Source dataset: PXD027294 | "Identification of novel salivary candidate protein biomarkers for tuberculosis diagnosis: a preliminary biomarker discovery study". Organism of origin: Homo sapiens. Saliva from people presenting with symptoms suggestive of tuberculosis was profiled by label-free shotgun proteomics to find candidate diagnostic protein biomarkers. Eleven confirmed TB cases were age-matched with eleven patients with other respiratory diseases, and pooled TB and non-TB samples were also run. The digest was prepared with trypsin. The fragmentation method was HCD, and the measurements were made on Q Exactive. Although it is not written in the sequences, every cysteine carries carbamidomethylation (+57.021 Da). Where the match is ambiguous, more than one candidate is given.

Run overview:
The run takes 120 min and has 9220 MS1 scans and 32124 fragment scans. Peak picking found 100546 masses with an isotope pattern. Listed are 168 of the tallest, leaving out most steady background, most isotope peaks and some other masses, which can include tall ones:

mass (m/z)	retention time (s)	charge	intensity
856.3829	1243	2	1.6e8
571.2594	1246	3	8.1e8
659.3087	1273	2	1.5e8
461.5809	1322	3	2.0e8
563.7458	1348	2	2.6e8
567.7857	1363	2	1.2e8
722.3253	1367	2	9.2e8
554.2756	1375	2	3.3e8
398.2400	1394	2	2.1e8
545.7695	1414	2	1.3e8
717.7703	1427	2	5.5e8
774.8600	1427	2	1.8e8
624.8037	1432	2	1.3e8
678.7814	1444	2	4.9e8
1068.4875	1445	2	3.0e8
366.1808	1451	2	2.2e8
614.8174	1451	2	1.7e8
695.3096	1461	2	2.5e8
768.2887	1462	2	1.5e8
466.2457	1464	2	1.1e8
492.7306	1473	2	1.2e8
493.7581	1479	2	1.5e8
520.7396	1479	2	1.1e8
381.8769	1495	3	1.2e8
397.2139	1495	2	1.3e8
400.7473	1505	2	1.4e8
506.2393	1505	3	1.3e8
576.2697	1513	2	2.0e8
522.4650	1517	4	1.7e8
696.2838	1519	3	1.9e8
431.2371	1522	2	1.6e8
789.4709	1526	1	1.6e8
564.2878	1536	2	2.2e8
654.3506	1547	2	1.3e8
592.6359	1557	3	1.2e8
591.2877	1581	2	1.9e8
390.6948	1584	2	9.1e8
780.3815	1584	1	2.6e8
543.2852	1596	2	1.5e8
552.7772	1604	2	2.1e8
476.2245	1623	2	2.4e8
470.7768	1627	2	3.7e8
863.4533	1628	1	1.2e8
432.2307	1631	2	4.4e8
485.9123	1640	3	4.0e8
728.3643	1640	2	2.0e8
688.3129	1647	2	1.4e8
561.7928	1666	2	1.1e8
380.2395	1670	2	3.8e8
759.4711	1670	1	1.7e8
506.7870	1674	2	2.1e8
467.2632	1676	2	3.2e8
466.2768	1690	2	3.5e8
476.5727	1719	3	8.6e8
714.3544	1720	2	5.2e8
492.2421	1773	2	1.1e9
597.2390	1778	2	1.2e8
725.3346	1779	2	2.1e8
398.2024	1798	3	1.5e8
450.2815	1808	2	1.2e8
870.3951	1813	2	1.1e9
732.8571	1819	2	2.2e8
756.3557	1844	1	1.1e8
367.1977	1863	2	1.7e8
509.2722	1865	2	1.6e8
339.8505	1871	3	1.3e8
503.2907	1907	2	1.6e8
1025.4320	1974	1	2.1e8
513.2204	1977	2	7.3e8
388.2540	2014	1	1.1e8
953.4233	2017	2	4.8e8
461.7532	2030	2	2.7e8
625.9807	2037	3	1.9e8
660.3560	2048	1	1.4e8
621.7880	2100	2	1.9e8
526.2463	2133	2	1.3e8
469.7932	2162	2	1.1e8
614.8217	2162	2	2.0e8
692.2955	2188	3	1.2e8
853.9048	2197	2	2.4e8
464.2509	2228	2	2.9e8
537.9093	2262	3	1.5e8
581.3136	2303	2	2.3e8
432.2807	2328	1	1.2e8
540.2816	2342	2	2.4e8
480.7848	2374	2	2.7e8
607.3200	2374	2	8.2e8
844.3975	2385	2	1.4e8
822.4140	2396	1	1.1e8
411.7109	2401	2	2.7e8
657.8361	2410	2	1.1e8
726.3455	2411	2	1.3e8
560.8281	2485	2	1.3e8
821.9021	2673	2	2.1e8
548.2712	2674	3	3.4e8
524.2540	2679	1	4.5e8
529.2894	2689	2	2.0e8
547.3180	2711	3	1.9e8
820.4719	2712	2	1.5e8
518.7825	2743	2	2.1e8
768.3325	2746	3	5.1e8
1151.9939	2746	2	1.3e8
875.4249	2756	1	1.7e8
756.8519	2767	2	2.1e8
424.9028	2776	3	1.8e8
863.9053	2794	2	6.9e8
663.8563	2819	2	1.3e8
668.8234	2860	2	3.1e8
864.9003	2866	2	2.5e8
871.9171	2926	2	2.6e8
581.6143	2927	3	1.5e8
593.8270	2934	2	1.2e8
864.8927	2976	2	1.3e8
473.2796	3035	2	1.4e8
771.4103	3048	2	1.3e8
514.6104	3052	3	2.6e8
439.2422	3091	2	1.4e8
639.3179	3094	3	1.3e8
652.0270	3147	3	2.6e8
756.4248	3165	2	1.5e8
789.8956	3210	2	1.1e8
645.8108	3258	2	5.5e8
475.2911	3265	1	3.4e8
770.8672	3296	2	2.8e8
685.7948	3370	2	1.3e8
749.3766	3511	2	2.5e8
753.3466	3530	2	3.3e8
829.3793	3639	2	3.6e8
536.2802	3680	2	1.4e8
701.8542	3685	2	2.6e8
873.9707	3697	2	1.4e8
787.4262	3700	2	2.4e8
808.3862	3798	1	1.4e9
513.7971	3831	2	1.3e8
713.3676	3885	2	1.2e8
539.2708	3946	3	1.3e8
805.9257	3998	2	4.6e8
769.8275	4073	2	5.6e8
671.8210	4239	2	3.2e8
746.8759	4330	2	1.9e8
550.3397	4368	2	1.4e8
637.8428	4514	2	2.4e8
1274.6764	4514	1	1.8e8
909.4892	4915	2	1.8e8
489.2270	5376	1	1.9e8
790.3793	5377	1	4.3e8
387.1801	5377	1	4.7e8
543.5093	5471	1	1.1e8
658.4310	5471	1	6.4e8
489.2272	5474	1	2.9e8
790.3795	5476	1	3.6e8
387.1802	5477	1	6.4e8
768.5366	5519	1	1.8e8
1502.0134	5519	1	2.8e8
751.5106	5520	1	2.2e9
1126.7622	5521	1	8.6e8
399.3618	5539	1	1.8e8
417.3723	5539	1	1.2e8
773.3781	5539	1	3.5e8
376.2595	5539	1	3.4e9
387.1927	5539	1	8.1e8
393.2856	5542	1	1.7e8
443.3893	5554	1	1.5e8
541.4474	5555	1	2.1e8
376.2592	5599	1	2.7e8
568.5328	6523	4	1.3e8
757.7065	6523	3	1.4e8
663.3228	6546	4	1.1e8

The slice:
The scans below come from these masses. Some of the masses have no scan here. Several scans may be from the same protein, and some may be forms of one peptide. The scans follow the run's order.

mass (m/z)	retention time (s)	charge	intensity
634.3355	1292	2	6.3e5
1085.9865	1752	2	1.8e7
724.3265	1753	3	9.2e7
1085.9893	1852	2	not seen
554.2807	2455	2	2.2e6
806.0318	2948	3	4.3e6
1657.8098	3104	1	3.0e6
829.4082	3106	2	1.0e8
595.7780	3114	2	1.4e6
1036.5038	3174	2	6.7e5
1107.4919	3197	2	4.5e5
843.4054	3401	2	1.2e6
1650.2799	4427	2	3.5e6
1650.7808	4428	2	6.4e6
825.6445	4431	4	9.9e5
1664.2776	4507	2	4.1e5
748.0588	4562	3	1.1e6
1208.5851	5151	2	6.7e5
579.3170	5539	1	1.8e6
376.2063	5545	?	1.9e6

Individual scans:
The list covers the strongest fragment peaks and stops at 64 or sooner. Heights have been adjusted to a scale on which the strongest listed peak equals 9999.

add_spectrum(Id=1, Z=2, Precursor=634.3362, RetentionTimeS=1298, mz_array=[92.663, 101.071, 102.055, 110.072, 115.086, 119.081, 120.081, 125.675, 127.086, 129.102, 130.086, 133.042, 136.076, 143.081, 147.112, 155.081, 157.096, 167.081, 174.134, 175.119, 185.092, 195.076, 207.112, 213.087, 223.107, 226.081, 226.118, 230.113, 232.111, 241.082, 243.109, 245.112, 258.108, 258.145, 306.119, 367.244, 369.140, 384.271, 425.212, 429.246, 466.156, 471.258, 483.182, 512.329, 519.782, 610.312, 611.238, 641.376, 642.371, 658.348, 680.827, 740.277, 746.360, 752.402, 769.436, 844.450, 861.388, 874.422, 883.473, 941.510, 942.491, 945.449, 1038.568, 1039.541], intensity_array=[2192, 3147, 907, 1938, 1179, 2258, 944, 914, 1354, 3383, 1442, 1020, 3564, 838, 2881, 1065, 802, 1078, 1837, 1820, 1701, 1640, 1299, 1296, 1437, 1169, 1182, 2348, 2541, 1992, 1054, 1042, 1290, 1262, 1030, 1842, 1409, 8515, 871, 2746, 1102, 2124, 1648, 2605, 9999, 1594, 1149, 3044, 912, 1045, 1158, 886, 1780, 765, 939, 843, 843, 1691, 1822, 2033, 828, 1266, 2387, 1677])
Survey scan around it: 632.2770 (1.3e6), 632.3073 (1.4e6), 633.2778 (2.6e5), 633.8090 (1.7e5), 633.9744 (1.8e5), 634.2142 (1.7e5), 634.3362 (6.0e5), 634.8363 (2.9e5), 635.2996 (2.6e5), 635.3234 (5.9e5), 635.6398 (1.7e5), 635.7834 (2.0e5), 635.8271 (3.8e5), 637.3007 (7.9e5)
Fragment ions: 147.112 [y1 +K]; 429.246 [y4 +PGQ]; 658.348 [y7 +SAA]; 844.450 [y9 +SV]; 941.510 [y10 +P]; 471.258 [y10++]; 1038.568 [y11 +P]; 519.782 [y11++]; 230.113 [b2 +TQ]; 610.312 [b6]; 129.102 [y1-H2O]; 130.086 [y1-NH3]; 258.145 [y2-NH3]; 213.087 [b2-NH3]; 226.118 [int APG]; 101.071 [Imm-Q]
Match: TQPPSVSAAPGQK - 0.99
From: Immunoglobulin lambda variable 1-51 (IGLV1-51, P01701)

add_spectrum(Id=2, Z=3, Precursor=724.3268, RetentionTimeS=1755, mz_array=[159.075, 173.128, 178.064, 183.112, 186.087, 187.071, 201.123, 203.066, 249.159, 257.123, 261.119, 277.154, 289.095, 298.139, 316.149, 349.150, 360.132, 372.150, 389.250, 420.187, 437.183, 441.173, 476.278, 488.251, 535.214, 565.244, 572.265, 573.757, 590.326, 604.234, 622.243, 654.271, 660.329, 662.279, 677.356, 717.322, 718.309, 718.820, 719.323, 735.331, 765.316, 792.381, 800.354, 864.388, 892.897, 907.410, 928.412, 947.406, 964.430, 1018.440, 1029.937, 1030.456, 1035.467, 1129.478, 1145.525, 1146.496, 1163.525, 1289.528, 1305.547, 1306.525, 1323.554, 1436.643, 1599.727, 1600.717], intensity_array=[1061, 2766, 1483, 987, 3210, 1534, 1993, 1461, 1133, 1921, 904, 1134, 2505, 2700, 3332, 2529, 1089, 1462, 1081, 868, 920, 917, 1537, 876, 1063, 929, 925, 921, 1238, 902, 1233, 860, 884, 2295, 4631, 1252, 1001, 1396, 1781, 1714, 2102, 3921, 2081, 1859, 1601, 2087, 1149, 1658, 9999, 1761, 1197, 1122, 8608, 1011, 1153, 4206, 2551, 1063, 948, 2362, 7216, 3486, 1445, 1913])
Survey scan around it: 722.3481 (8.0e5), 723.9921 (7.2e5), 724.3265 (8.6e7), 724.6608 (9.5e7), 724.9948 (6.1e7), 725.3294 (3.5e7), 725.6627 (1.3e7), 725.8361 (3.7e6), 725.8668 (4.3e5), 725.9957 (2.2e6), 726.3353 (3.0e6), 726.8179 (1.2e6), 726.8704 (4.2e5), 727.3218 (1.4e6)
Fragment ions: 389.250 [y3 +NKK]; 476.278 [y4 +S]; 590.326 [y5 +N]; 677.356 [y6 +S]; 792.381 [y7 +D]; 907.410 [y8 +D]; 964.430 [y9 +G]; 1035.467 [y10 +A]; 1163.525 [y11 +Q]; 1323.554 [y12 +C]; 662.279 [y12++]; 1436.643 [y13 +L]; 718.820 [y13++]; 800.354 [y14++ +Y]; 864.388 [y15++ +Q]; 892.897 [y16++ +G]; 928.412 [y17++ +A]; 201.123 [b2 +LS]; 316.149 [b3 +D]; 572.265 [b6 +AGQ]; 735.331 [b7 +Y]; 660.329 [y6-NH3]; 947.406 [y9-NH3]; 1018.440 [y10-NH3]; 1146.496 [y11-NH3]; 573.757 [y11-NH3++]; 1305.547 [y12-H2O]; 1306.525 [y12-NH3]; 183.112 [b2-H2O]; 298.139 [b3-H2O]; 717.322 [b7-H2O]; 173.128 [a2]; 159.075 [int DA-CO]; 186.087 [int GQ]; 187.071 [int DA]; 203.066 [int SD]; 249.159 [int YL-CO]; 257.123 [int AGQ]; 277.154 [int YL]; 289.095 [int CQ]; 349.150 [int GQY]; 360.132 [int CQA]; 372.150 [int DAGQ]; 420.187 [int AGQY]; 437.183 [int YLC]; 565.244 [int QYLC]; 719.323 [y13++ isotope]
Match: LSDAGQYLCQAGDDSNSNKK - 0.99
From: Polymeric immunoglobulin receptor (PIGR, P01833)

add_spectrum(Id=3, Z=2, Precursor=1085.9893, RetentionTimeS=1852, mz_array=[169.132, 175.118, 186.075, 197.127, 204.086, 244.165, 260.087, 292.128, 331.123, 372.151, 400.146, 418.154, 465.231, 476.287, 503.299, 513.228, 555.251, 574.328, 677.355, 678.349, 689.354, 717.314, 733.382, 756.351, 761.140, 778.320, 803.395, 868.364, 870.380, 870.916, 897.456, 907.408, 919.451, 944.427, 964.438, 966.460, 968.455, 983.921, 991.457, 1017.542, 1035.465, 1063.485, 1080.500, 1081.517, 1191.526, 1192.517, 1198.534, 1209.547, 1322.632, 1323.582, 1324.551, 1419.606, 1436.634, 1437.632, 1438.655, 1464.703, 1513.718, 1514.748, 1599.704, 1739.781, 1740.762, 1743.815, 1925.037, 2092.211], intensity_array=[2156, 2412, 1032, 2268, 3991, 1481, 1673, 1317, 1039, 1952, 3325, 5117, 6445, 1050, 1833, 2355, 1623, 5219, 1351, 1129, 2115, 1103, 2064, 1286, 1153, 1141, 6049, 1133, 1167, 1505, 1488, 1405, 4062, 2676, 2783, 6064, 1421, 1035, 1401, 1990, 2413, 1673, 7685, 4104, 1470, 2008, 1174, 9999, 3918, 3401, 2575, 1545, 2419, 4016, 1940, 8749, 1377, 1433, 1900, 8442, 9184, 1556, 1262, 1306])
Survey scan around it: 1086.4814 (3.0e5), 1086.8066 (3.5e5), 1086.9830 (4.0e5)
Same neutral mass as scan 2, at another charge, but 2 min later. Shared peaks include scan 2's y4, y6, y8, y9, y10, y12 and y13.
Fragment ions: 476.287 [y4]; 677.355 [y6 +SN]; 907.408 [y8 +DD]; 964.438 [y9 +G]; 1035.465 [y10 +A]; 1323.582 [y12 +CQ]; 1436.634 [y13 +L]; 1599.704 [y14 +Y]; 1419.606 [y13-NH3]; 555.251 [b6-NH3]; 717.314 [b7-H2O]; 1437.632 [y13 isotope]
Match: LSDAGQYLCQAGDDSNSNKK - 0.90
From: Polymeric immunoglobulin receptor (PIGR, P01833)

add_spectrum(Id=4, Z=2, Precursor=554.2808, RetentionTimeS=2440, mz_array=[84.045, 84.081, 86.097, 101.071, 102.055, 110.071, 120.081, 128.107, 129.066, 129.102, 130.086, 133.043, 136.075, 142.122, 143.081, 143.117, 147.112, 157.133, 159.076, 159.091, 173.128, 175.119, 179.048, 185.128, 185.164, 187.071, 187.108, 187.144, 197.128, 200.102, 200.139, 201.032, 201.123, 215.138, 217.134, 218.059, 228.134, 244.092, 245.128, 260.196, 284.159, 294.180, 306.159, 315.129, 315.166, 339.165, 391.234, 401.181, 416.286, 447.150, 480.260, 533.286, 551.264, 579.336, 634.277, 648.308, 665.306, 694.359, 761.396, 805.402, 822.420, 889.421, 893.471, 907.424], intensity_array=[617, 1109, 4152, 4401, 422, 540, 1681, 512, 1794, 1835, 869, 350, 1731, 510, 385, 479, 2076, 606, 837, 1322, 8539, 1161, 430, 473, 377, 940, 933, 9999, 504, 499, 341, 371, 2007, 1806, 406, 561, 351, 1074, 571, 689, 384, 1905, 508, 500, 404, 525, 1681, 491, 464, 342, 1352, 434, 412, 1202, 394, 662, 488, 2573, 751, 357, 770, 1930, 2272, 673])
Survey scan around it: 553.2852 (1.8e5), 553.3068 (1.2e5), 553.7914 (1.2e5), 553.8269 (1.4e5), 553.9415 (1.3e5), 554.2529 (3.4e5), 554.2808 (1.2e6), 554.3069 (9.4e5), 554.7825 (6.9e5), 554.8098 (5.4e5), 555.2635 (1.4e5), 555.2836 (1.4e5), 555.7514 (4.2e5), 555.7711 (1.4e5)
Fragment ions: 147.112 [y1 +K]; 294.180 [y2 +F]; 391.234 [y3 +P]; 551.264 [y4 +C]; 665.306 [y5 +N]; 907.424 [y7 +T[+27.9949]I]; 201.123 [b2 +TV]; 129.102 [y1-H2O]; 130.086 [y1-NH3]; 889.421 [y7-H2O]; 173.128 [a2]; 84.081 [Imm-K-NH3]; 86.097 [Imm-L/I]; 120.081 [Imm-F]; 133.043 [Imm-C(cam)]
Match: TVT[+27.9949]INCPFK - 0.70
From: Polymeric immunoglobulin receptor (PIGR, P01833), if the peptide is right

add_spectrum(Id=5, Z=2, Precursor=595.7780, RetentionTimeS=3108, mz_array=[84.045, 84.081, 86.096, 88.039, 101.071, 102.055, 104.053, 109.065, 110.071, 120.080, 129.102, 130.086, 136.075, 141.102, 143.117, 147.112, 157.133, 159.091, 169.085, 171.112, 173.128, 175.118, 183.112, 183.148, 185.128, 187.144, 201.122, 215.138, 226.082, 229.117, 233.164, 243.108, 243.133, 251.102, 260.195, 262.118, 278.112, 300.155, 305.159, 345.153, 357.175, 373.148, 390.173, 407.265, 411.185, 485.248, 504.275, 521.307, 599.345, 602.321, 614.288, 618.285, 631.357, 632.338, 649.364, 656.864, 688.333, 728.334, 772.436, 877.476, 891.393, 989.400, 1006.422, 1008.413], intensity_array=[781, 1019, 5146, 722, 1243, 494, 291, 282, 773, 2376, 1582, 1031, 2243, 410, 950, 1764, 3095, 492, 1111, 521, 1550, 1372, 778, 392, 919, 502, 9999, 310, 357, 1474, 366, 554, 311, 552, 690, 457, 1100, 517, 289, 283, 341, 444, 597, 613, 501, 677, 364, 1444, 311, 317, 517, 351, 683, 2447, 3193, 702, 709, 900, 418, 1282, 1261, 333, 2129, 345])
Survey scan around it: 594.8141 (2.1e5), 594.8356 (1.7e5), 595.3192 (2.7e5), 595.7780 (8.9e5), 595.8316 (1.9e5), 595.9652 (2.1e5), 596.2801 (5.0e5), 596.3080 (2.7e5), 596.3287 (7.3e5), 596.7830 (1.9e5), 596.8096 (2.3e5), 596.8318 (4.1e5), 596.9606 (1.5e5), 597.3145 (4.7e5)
Fragment ions: 175.118 [y1 +R]; 485.248 [y3 +YF]; 614.288 [y4 +E]; 728.334 [y5 +N]; 891.393 [y6 +Y]; 1006.422 [y7 +D]; 185.128 [b2 +AL]; 300.155 [b3 +D]; 305.159 [y2-NH3]; 989.400 [y7-NH3]; 157.133 [a2]; 84.045 [Imm-E-H2O]; 86.096 [Imm-L/I]; 88.039 [Imm-D]; 102.055 [Imm-E]; 120.080 [Imm-F]; 136.075 [Imm-Y]
Match: ALDYNEYFR - 0.99
From: Hypoxanthine-guanine phosphoribosyltransferase (HPRT1, P00492) (or a close relative)

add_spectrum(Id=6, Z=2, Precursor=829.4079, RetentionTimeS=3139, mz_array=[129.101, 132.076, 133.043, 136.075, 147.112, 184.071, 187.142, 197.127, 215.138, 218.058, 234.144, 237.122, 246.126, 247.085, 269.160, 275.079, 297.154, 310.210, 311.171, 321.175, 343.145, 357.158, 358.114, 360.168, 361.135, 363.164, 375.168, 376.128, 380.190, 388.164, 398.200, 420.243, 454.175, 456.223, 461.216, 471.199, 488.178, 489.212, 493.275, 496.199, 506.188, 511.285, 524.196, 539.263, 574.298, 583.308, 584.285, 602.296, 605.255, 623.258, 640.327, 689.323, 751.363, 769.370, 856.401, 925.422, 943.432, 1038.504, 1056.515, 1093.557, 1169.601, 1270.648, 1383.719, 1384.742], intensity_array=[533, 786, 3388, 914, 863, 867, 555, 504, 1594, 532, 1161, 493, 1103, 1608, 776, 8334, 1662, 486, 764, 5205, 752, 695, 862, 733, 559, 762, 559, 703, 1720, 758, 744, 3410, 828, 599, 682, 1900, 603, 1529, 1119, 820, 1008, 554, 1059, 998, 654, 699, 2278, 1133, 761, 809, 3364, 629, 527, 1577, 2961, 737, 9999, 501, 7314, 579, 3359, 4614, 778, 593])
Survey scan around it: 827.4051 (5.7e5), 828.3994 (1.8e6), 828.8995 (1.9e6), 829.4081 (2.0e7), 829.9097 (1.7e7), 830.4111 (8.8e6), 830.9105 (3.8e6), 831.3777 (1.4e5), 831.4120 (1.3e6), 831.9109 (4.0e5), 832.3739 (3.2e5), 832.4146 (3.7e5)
Fragment ions: 147.112 [y1 +K]; 234.144 [y2 +S]; 321.175 [y3 +S]; 420.243 [y4 +V]; 583.308 [y5 +Y]; 640.327 [y6 +G]; 769.370 [y7 +E]; 856.401 [y8 +S]; 943.432 [y9 +S]; 1056.515 [y10 +I]; 1169.601 [y11 +L]; 1270.648 [y12 +T]; 1383.719 [y13 +I]; 275.079 [b3 +GGC]; 388.164 [b4 +I]; 489.212 [b5 +T]; 602.296 [b6 +L]; 129.101 [y1-H2O]; 751.363 [y7-H2O]; 925.422 [y9-H2O]; 1038.504 [y10-H2O]; 471.199 [b5-H2O]; 584.285 [b6-H2O]; 247.085 [a3]; 360.168 [a4]; 461.216 [a5]; 574.298 [a6]; 187.142 [int IT-CO]; 197.127 [int IT-H2O]; 215.138 [int IT]; 218.058 [int GC]; 357.158 [int CIT-H2O]; 361.135 [int SSEG]; 375.168 [int CIT]; 133.043 [Imm-C(cam)]; 136.075 [Imm-Y]
Match: GGCITLISSEGYVSSK - 0.99
From: Polymeric immunoglobulin receptor (PIGR, P01833)

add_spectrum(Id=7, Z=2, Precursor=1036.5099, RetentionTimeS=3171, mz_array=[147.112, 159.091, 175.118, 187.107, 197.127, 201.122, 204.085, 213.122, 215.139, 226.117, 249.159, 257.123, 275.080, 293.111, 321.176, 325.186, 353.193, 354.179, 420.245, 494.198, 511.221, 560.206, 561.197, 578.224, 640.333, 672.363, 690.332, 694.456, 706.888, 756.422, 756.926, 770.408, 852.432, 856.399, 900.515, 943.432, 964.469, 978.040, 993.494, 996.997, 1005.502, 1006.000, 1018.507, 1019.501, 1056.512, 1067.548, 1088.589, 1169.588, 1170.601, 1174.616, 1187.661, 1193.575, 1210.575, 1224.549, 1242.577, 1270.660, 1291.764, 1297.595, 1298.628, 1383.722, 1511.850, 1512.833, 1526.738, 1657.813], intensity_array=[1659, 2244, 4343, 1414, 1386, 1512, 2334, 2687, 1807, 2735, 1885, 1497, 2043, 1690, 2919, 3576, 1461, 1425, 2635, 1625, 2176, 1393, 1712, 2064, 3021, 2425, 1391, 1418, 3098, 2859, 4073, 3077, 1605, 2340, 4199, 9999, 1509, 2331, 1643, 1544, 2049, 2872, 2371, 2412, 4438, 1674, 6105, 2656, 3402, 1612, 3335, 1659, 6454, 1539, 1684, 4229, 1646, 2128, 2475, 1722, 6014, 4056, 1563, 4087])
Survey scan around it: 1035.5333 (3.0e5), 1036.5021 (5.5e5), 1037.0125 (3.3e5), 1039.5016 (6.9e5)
Fragment ions: 147.112 [y1 +K]; 321.176 [y3 +SS]; 420.245 [y4 +V]; 640.333 [y6 +GY]; 856.399 [y8 +SE]; 943.432 [y9 +S]; 1056.512 [y10 +I]; 1169.588 [y11 +L]; 1270.660 [y12 +T]; 1383.722 [y13 +I]; 1657.813 [y16 +GGC]; 257.123 [b3 +QGA]; 1526.738 [y14-NH3]; 275.080 [int GGC]; 1170.601 [y11 isotope]
Match: QGARGGCITLISSEGYVSSK selected as M+2 - 0.45; Q[+0.9840]GARGGCITLISSEGYVSSK selected as M+1 - 0.45
Either deamidation, or the instrument picked a heavier isotope.
From: Polymeric immunoglobulin receptor (PIGR, P01833)

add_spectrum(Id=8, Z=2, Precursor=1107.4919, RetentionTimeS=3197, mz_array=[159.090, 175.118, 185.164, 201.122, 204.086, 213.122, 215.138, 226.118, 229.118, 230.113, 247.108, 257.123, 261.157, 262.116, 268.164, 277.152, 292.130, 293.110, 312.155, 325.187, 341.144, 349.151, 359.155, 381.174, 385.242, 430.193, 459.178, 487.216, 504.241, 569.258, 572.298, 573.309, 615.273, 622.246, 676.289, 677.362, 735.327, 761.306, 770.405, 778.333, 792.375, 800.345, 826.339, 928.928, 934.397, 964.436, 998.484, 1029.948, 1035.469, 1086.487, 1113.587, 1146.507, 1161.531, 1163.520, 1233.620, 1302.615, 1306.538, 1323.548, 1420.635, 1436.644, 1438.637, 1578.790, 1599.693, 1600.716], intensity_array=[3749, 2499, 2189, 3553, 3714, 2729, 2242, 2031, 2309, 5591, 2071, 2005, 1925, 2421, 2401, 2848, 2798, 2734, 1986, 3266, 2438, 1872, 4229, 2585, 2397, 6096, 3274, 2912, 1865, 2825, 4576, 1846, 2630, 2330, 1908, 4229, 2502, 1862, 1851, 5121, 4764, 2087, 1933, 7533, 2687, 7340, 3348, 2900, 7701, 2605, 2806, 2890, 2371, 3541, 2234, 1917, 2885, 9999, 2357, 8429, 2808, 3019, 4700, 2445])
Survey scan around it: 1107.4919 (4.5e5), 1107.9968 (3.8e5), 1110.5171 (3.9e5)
Compared with scan 3, this peptide measures about 43.01 Da heavier. The peaks in common include scan 3's y6, y9, y10, y13 and y14.
Fragment ions: 677.362 [y6]; 792.375 [y7 +D]; 964.436 [y9 +GD]; 1035.469 [y10 +A]; 1163.520 [y11 +Q]; 1323.548 [y12 +C]; 1436.644 [y13 +L]; 1599.693 [y14 +Y]; 800.345 [y14++]; 359.155 [b3 +[+43.0058]-LSD]; 430.193 [b4 +A]; 487.216 [b5 +G]; 615.273 [b6 +Q]; 778.333 [b7 +Y]; 573.309 [y5-NH3]; 1146.507 [y11-NH3]; 1306.538 [y12-NH3]; 226.118 [b2-H2O]; 341.144 [b3-H2O]; 761.306 [b7-NH3]; 257.123 [int AGQ]; 277.152 [int YL]; 292.130 [int QY]; 349.151 [int GQY]
Match: [+43.0058]-LSDAGQYLCQAGDDSNSNKK - 0.80
From: Polymeric immunoglobulin receptor (PIGR, P01833), if the peptide is right

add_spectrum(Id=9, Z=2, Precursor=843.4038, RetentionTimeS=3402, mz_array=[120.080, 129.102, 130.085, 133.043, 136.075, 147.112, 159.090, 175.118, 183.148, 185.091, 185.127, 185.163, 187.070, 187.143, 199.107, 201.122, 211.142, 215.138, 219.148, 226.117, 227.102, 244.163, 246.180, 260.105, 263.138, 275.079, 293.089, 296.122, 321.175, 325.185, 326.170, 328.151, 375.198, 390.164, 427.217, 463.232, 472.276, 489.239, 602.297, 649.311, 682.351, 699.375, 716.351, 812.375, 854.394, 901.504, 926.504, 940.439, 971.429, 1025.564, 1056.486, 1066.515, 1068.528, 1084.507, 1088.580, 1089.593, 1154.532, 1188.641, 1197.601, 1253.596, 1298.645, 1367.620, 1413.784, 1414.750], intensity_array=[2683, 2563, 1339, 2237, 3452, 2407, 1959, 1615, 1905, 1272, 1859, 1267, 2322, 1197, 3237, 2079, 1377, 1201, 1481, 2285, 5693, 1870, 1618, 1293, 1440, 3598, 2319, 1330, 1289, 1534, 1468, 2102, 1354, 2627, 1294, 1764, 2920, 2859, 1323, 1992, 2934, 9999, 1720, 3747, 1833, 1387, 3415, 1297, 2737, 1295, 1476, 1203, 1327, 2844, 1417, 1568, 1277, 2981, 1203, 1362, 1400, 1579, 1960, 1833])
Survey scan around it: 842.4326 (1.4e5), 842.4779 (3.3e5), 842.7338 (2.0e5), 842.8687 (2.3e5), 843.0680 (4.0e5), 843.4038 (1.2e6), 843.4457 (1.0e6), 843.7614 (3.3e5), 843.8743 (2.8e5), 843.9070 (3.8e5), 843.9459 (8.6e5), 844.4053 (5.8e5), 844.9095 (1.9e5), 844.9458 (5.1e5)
Fragment ions: 147.112 [y1 +K]; 321.175 [y3 +SS]; 971.429 [y9]; 1084.507 [y10 +I]; 1197.601 [y11 +L]; 1298.645 [y12 +T]; 275.079 [b3 +GGC]; 602.297 [b6 +ITL]; 129.102 [y1-H2O]; 130.085 [y1-NH3]; 1066.515 [y10-H2O]; 133.043 [Imm-C(cam)]; 136.075 [Imm-Y]
Match: GGCITLIS[+27.9949]SEGYVSSK - 0.20; GGCITLISS[+27.9949]EGYVSSK - 0.20
Same sequence; the site is what is uncertain.
From: Polymeric immunoglobulin receptor (PIGR, P01833), if the peptide is right

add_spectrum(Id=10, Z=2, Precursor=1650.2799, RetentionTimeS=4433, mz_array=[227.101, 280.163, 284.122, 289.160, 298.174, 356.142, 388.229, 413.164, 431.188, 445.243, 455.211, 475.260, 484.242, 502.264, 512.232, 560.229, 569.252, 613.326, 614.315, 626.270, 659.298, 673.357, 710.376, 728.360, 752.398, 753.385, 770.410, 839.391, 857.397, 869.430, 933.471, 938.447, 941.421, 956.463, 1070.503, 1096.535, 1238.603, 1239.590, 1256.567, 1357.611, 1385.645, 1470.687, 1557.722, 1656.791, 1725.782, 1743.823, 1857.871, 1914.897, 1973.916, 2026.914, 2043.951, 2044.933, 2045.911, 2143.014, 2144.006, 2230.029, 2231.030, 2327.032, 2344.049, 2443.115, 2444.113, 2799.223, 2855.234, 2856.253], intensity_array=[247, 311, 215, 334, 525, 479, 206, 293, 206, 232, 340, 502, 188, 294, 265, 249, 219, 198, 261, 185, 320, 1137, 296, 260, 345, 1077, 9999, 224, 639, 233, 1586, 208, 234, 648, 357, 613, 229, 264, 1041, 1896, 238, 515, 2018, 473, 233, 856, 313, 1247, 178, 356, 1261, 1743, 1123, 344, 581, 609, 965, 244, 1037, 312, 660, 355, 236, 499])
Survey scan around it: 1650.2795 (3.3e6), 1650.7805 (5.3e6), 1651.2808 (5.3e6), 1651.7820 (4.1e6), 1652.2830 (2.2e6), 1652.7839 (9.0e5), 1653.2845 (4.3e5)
Fragment ions: 289.160 [y2 +NR]; 388.229 [y3 +V]; 475.260 [y4 +S]; 673.357 [y6 +PT]; 770.410 [y7 +P]; 933.471 [y8 +Y]; 1096.535 [y9 +Y]; 1256.567 [y10 +C]; 1357.611 [y11 +T]; 1470.687 [y12 +I]; 1557.722 [y13 +S]; 1656.791 [y14 +V]; 1743.823 [y15 +S]; 1857.871 [y16 +N]; 1914.897 [y17 +G]; 2143.014 [y19 +VE]; 2230.029 [y20 +S]; 2344.049 [y21 +N]; 2443.115 [y22 +V]; 298.174 [b3 +SPI]; 445.243 [b4 +F]; 502.264 [b5 +G]; 728.360 [b7 +PE]; 857.397 [b8 +E]; 956.463 [b9 +V]; 1070.503 [b10 +N]; 1385.645 [b13 +SVE]; 2043.951 [b20]; 752.398 [y7-H2O]; 753.385 [y7-NH3]; 2026.914 [y18-NH3]; 2327.032 [y21-NH3]; 280.163 [b3-H2O]; 839.391 [b8-H2O]; 938.447 [b9-H2O]; 1238.603 [b12-H2O]; 1239.590 [b12-NH3]; 1725.782 [b17-NH3]; 227.101 [int PE]; 284.122 [int GPE]; 356.142 [int PEE]; 413.164 [int GPEE]; 431.188 [int FGPE]; 455.211 [int PEEV]; 569.252 [int PEEVN]; 2144.006 [y19 isotope]; 2231.030 [y20 isotope]; 2444.113 [y22 isotope]
Match: SPIFGPEEVNSVEGNSVSITCYYPPTSVNR - 0.99
From: Polymeric immunoglobulin receptor (PIGR, P01833)

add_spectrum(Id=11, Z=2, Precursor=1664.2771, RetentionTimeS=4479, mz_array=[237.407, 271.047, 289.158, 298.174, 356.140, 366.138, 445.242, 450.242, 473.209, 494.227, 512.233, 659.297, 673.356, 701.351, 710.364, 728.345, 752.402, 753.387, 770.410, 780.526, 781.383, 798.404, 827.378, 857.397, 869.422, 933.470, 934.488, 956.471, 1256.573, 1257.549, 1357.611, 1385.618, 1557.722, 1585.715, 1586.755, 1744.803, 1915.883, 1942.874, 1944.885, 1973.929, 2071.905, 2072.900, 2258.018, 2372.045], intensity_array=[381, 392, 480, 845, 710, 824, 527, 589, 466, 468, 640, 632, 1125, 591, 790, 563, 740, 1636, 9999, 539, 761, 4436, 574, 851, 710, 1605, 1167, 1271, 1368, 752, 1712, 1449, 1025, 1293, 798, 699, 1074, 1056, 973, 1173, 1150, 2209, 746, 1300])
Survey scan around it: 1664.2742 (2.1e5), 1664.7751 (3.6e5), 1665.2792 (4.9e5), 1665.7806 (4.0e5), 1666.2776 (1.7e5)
Fragment ions: 289.158 [y2 +NR]; 673.356 [y6]; 770.410 [y7 +P]; 933.470 [y8 +Y]; 1256.573 [y10 +CY]; 1357.611 [y11 +T]; 1585.715 [y13 +S[+27.9949]I]; 1942.874 [y17]; 2071.905 [y18 +E]; 2258.018 [y20 +SV]; 2372.045 [y21 +N]; 298.174 [b3 +SPI]; 445.242 [b4 +F]; 728.345 [b7 +GPE]; 857.397 [b8 +E]; 956.471 [b9 +V]; 752.402 [y7-H2O]; 753.387 [y7-NH3]; 356.140 [int PEE]; 2072.900 [y18 isotope]
Match: SPIFGPEEVNSVEGNSVS[+27.9949]ITCYYPPTSVNR - 0.25; SPIFGPEEVNSVEGNS[+27.9949]VSITCYYPPTSVNR - 0.05; SPIFGPEEVNSVEGNSVSIT[+27.9949]CYYPPTSVNR - 0.05
Same sequence; the site is what is uncertain.
From: Polymeric immunoglobulin receptor (PIGR, P01833), if the peptide is right

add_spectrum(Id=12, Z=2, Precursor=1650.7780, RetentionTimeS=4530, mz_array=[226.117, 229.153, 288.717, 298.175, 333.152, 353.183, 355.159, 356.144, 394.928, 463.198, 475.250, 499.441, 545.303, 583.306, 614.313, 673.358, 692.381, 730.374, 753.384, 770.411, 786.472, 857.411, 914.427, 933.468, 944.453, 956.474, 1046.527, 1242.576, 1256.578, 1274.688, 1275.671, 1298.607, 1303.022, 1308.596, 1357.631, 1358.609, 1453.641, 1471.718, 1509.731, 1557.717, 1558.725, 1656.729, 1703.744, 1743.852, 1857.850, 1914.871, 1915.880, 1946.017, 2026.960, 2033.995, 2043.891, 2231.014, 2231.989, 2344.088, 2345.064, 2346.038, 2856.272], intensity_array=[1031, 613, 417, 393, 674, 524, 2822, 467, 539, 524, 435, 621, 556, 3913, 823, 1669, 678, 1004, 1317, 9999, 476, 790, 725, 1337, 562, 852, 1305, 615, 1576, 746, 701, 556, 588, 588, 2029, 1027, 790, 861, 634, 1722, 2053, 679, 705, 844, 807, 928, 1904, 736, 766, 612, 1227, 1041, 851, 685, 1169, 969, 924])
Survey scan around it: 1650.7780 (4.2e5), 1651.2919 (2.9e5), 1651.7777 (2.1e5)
Against scan 10, the neutral mass is about 1.00 Da heavier. The peaks in common include scan 10's b8, b9, y6, y7, y8, y10, y11 and y15. Moved by the same mass: that scan's y17 to 1915.880, y20 to 2231.014, y21 to 2345.064.
Fragment ions: 673.358 [y6]; 770.411 [y7 +P]; 933.468 [y8 +Y]; 1256.578 [y10 +CY]; 1357.631 [y11 +T]; 1743.852 [y15]; 1915.880 [y17 +GN[+0.9840]]; 2231.014 [y20 +SVE]; 2345.064 [y21 +N]; 2856.272 [y26]; 1558.725 [y28++ +IF]; 298.175 [b3 +SPI]; 857.411 [b8]; 956.474 [b9 +V]; 1557.717 [b15]; 753.384 [y7-NH3]; 2026.960 [b20-H2O]; 356.144 [int PEE]
Match: SPIFGPEEVNSVEGN[+0.9840]SVSITCYYPPTSVNR - 0.80
From: Polymeric immunoglobulin receptor (PIGR, P01833), if the peptide is right

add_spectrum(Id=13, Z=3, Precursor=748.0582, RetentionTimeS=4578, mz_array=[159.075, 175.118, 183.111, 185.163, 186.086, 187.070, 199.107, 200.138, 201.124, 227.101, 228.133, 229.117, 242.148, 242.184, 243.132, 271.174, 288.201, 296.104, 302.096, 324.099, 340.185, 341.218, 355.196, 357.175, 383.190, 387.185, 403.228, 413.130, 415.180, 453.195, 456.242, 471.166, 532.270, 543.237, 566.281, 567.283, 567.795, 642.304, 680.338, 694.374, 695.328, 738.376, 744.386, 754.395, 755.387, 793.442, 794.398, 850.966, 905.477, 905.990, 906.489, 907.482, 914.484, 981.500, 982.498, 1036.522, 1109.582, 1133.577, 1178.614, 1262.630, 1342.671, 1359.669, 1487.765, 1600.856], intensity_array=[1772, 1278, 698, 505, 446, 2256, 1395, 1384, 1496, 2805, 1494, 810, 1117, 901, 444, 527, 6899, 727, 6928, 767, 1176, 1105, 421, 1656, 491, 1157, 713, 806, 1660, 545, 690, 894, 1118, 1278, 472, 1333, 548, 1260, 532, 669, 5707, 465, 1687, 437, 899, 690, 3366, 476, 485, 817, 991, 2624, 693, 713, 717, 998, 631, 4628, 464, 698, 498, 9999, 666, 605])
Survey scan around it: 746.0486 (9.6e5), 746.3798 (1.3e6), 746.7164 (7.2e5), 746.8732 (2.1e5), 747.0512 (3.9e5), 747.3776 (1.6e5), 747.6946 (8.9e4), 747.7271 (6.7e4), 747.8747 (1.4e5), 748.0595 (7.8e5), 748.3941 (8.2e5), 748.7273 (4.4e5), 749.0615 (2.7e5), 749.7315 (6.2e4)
Fragment ions: 175.118 [y1 +R]; 288.201 [y2 +L]; 403.228 [y3 +D]; 532.270 [y4 +E]; 695.328 [y5 +Y]; 794.398 [y6 +V]; 907.482 [y7 +L]; 1036.522 [y8 +E]; 1133.577 [y9 +P]; 1359.669 [y11 +PE]; 680.338 [y11++]; 1487.765 [y12 +K]; 744.386 [y12++]; 1600.856 [y13 +L]; 914.484 [y15++ +QV]; 187.070 [b2 +N[+0.9840]A]; 302.096 [b3 +D]; 415.180 [b4 +L]; 543.237 [b5 +Q]; 642.304 [b6 +V]; 755.387 [b7 +L]; 1109.582 [b10 +KPE]; 271.174 [y2-NH3]; 905.477 [y15-H2O++]; 159.075 [a2]; 387.185 [a4]; 199.107 [int PE-CO]; 200.138 [int QV-CO]; 201.124 [int DL-CO]; 227.101 [int PE]; 228.133 [int QV]; 229.117 [int DL]; 242.148 [int LQ]; 242.184 [int LK]; 243.132 [int EL]; 340.185 [int PEL]; 341.218 [int LQV]; 355.196 [int KPE]; 357.175 [int DLQ]; 453.195 [int PEPE]; 456.242 [int DLQV]; 566.281 [int PEPEL]
Match: N[+0.9840]ADLQVLKPEPELVYEDLR - 0.98
From: Polymeric immunoglobulin receptor (PIGR, P01833)

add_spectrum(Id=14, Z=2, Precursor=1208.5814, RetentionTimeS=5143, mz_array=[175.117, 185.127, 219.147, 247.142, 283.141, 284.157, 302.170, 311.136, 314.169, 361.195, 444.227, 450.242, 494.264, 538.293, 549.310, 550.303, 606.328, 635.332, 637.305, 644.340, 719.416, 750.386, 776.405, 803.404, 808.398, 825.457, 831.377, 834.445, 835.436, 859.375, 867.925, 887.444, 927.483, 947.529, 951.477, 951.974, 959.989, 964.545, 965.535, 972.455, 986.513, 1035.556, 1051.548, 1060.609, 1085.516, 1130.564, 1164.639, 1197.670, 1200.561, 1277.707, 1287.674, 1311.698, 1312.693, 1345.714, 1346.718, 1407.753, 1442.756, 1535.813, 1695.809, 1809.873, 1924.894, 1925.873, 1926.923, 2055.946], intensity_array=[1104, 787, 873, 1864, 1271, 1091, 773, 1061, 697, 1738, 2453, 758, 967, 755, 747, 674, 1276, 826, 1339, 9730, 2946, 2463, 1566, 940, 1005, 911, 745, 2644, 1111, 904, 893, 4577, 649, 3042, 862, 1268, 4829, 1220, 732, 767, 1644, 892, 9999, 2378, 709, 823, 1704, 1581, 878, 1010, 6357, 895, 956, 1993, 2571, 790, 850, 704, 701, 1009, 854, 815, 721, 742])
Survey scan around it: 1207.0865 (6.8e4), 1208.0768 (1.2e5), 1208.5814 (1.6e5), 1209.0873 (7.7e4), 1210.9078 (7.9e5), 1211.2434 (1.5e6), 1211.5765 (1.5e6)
Fragment ions: 175.117 [y1 +R]; 549.310 [y4 +NFI]; 825.457 [y6 +YL]; 1051.548 [y8 +PE]; 1164.639 [y9 +I]; 1277.707 [y10 +L]; 1535.813 [y12 +EE]; 1695.809 [y13 +C]; 1809.873 [y14 +N]; 1924.894 [y15 +D]; 2055.946 [y16 +M]; 247.142 [b2 +VF]; 219.147 [a2]
Match: VFIMDNCEELIPEYLNFIR selected as M+1 - 0.90
From: Heat shock protein HSP 90-alpha (HSP90AA1, P07900)

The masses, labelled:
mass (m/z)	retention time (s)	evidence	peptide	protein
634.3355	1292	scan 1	TQPPSVSAAPGQK	IGLV1-51
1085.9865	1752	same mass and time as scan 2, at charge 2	LSDAGQYLCQAGDDSNSNKK	PIGR
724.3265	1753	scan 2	LSDAGQYLCQAGDDSNSNKK	PIGR
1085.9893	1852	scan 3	LSDAGQYLCQAGDDSNSNKK	PIGR
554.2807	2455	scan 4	TVT[+27.9949]INCPFK (uncertain)	PIGR, if the peptide is right
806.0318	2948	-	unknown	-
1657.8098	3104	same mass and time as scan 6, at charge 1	GGCITLISSEGYVSSK	PIGR
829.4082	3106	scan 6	GGCITLISSEGYVSSK	PIGR
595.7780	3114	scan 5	ALDYNEYFR	HPRT1 (or a close relative)
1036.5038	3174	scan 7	QGARGGCITLISSEGYVSSK selected as M+2 (uncertain)	PIGR
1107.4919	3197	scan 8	[+43.0058]-LSDAGQYLCQAGDDSNSNKK (uncertain)	PIGR, if the peptide is right
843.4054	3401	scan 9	GGCITLIS[+27.9949]SEGYVSSK (only a guess)	PIGR, if the peptide is right
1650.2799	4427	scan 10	SPIFGPEEVNSVEGNSVSITCYYPPTSVNR	PIGR
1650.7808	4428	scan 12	SPIFGPEEVNSVEGN[+0.9840]SVSITCYYPPTSVNR (uncertain)	PIGR, if the peptide is right
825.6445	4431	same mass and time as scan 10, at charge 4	SPIFGPEEVNSVEGNSVSITCYYPPTSVNR	PIGR
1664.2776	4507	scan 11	SPIFGPEEVNSVEGNSVS[+27.9949]ITCYYPPTSVNR (only a guess)	PIGR, if the peptide is right
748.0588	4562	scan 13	N[+0.9840]ADLQVLKPEPELVYEDLR	PIGR
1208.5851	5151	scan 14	VFIMDNCEELIPEYLNFIR selected as M+1	HSP90AA1
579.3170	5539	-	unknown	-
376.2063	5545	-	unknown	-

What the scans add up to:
- Scans 2, 3, 6, 7, 10 and 13: 5 peptides of Polymeric immunoglobulin receptor (PIGR, P01833). These scans cover residues 20-49, 58-77 and 212-250 of its 764 residues. Scans 4, 8, 9, 11 and 12 may belong here too.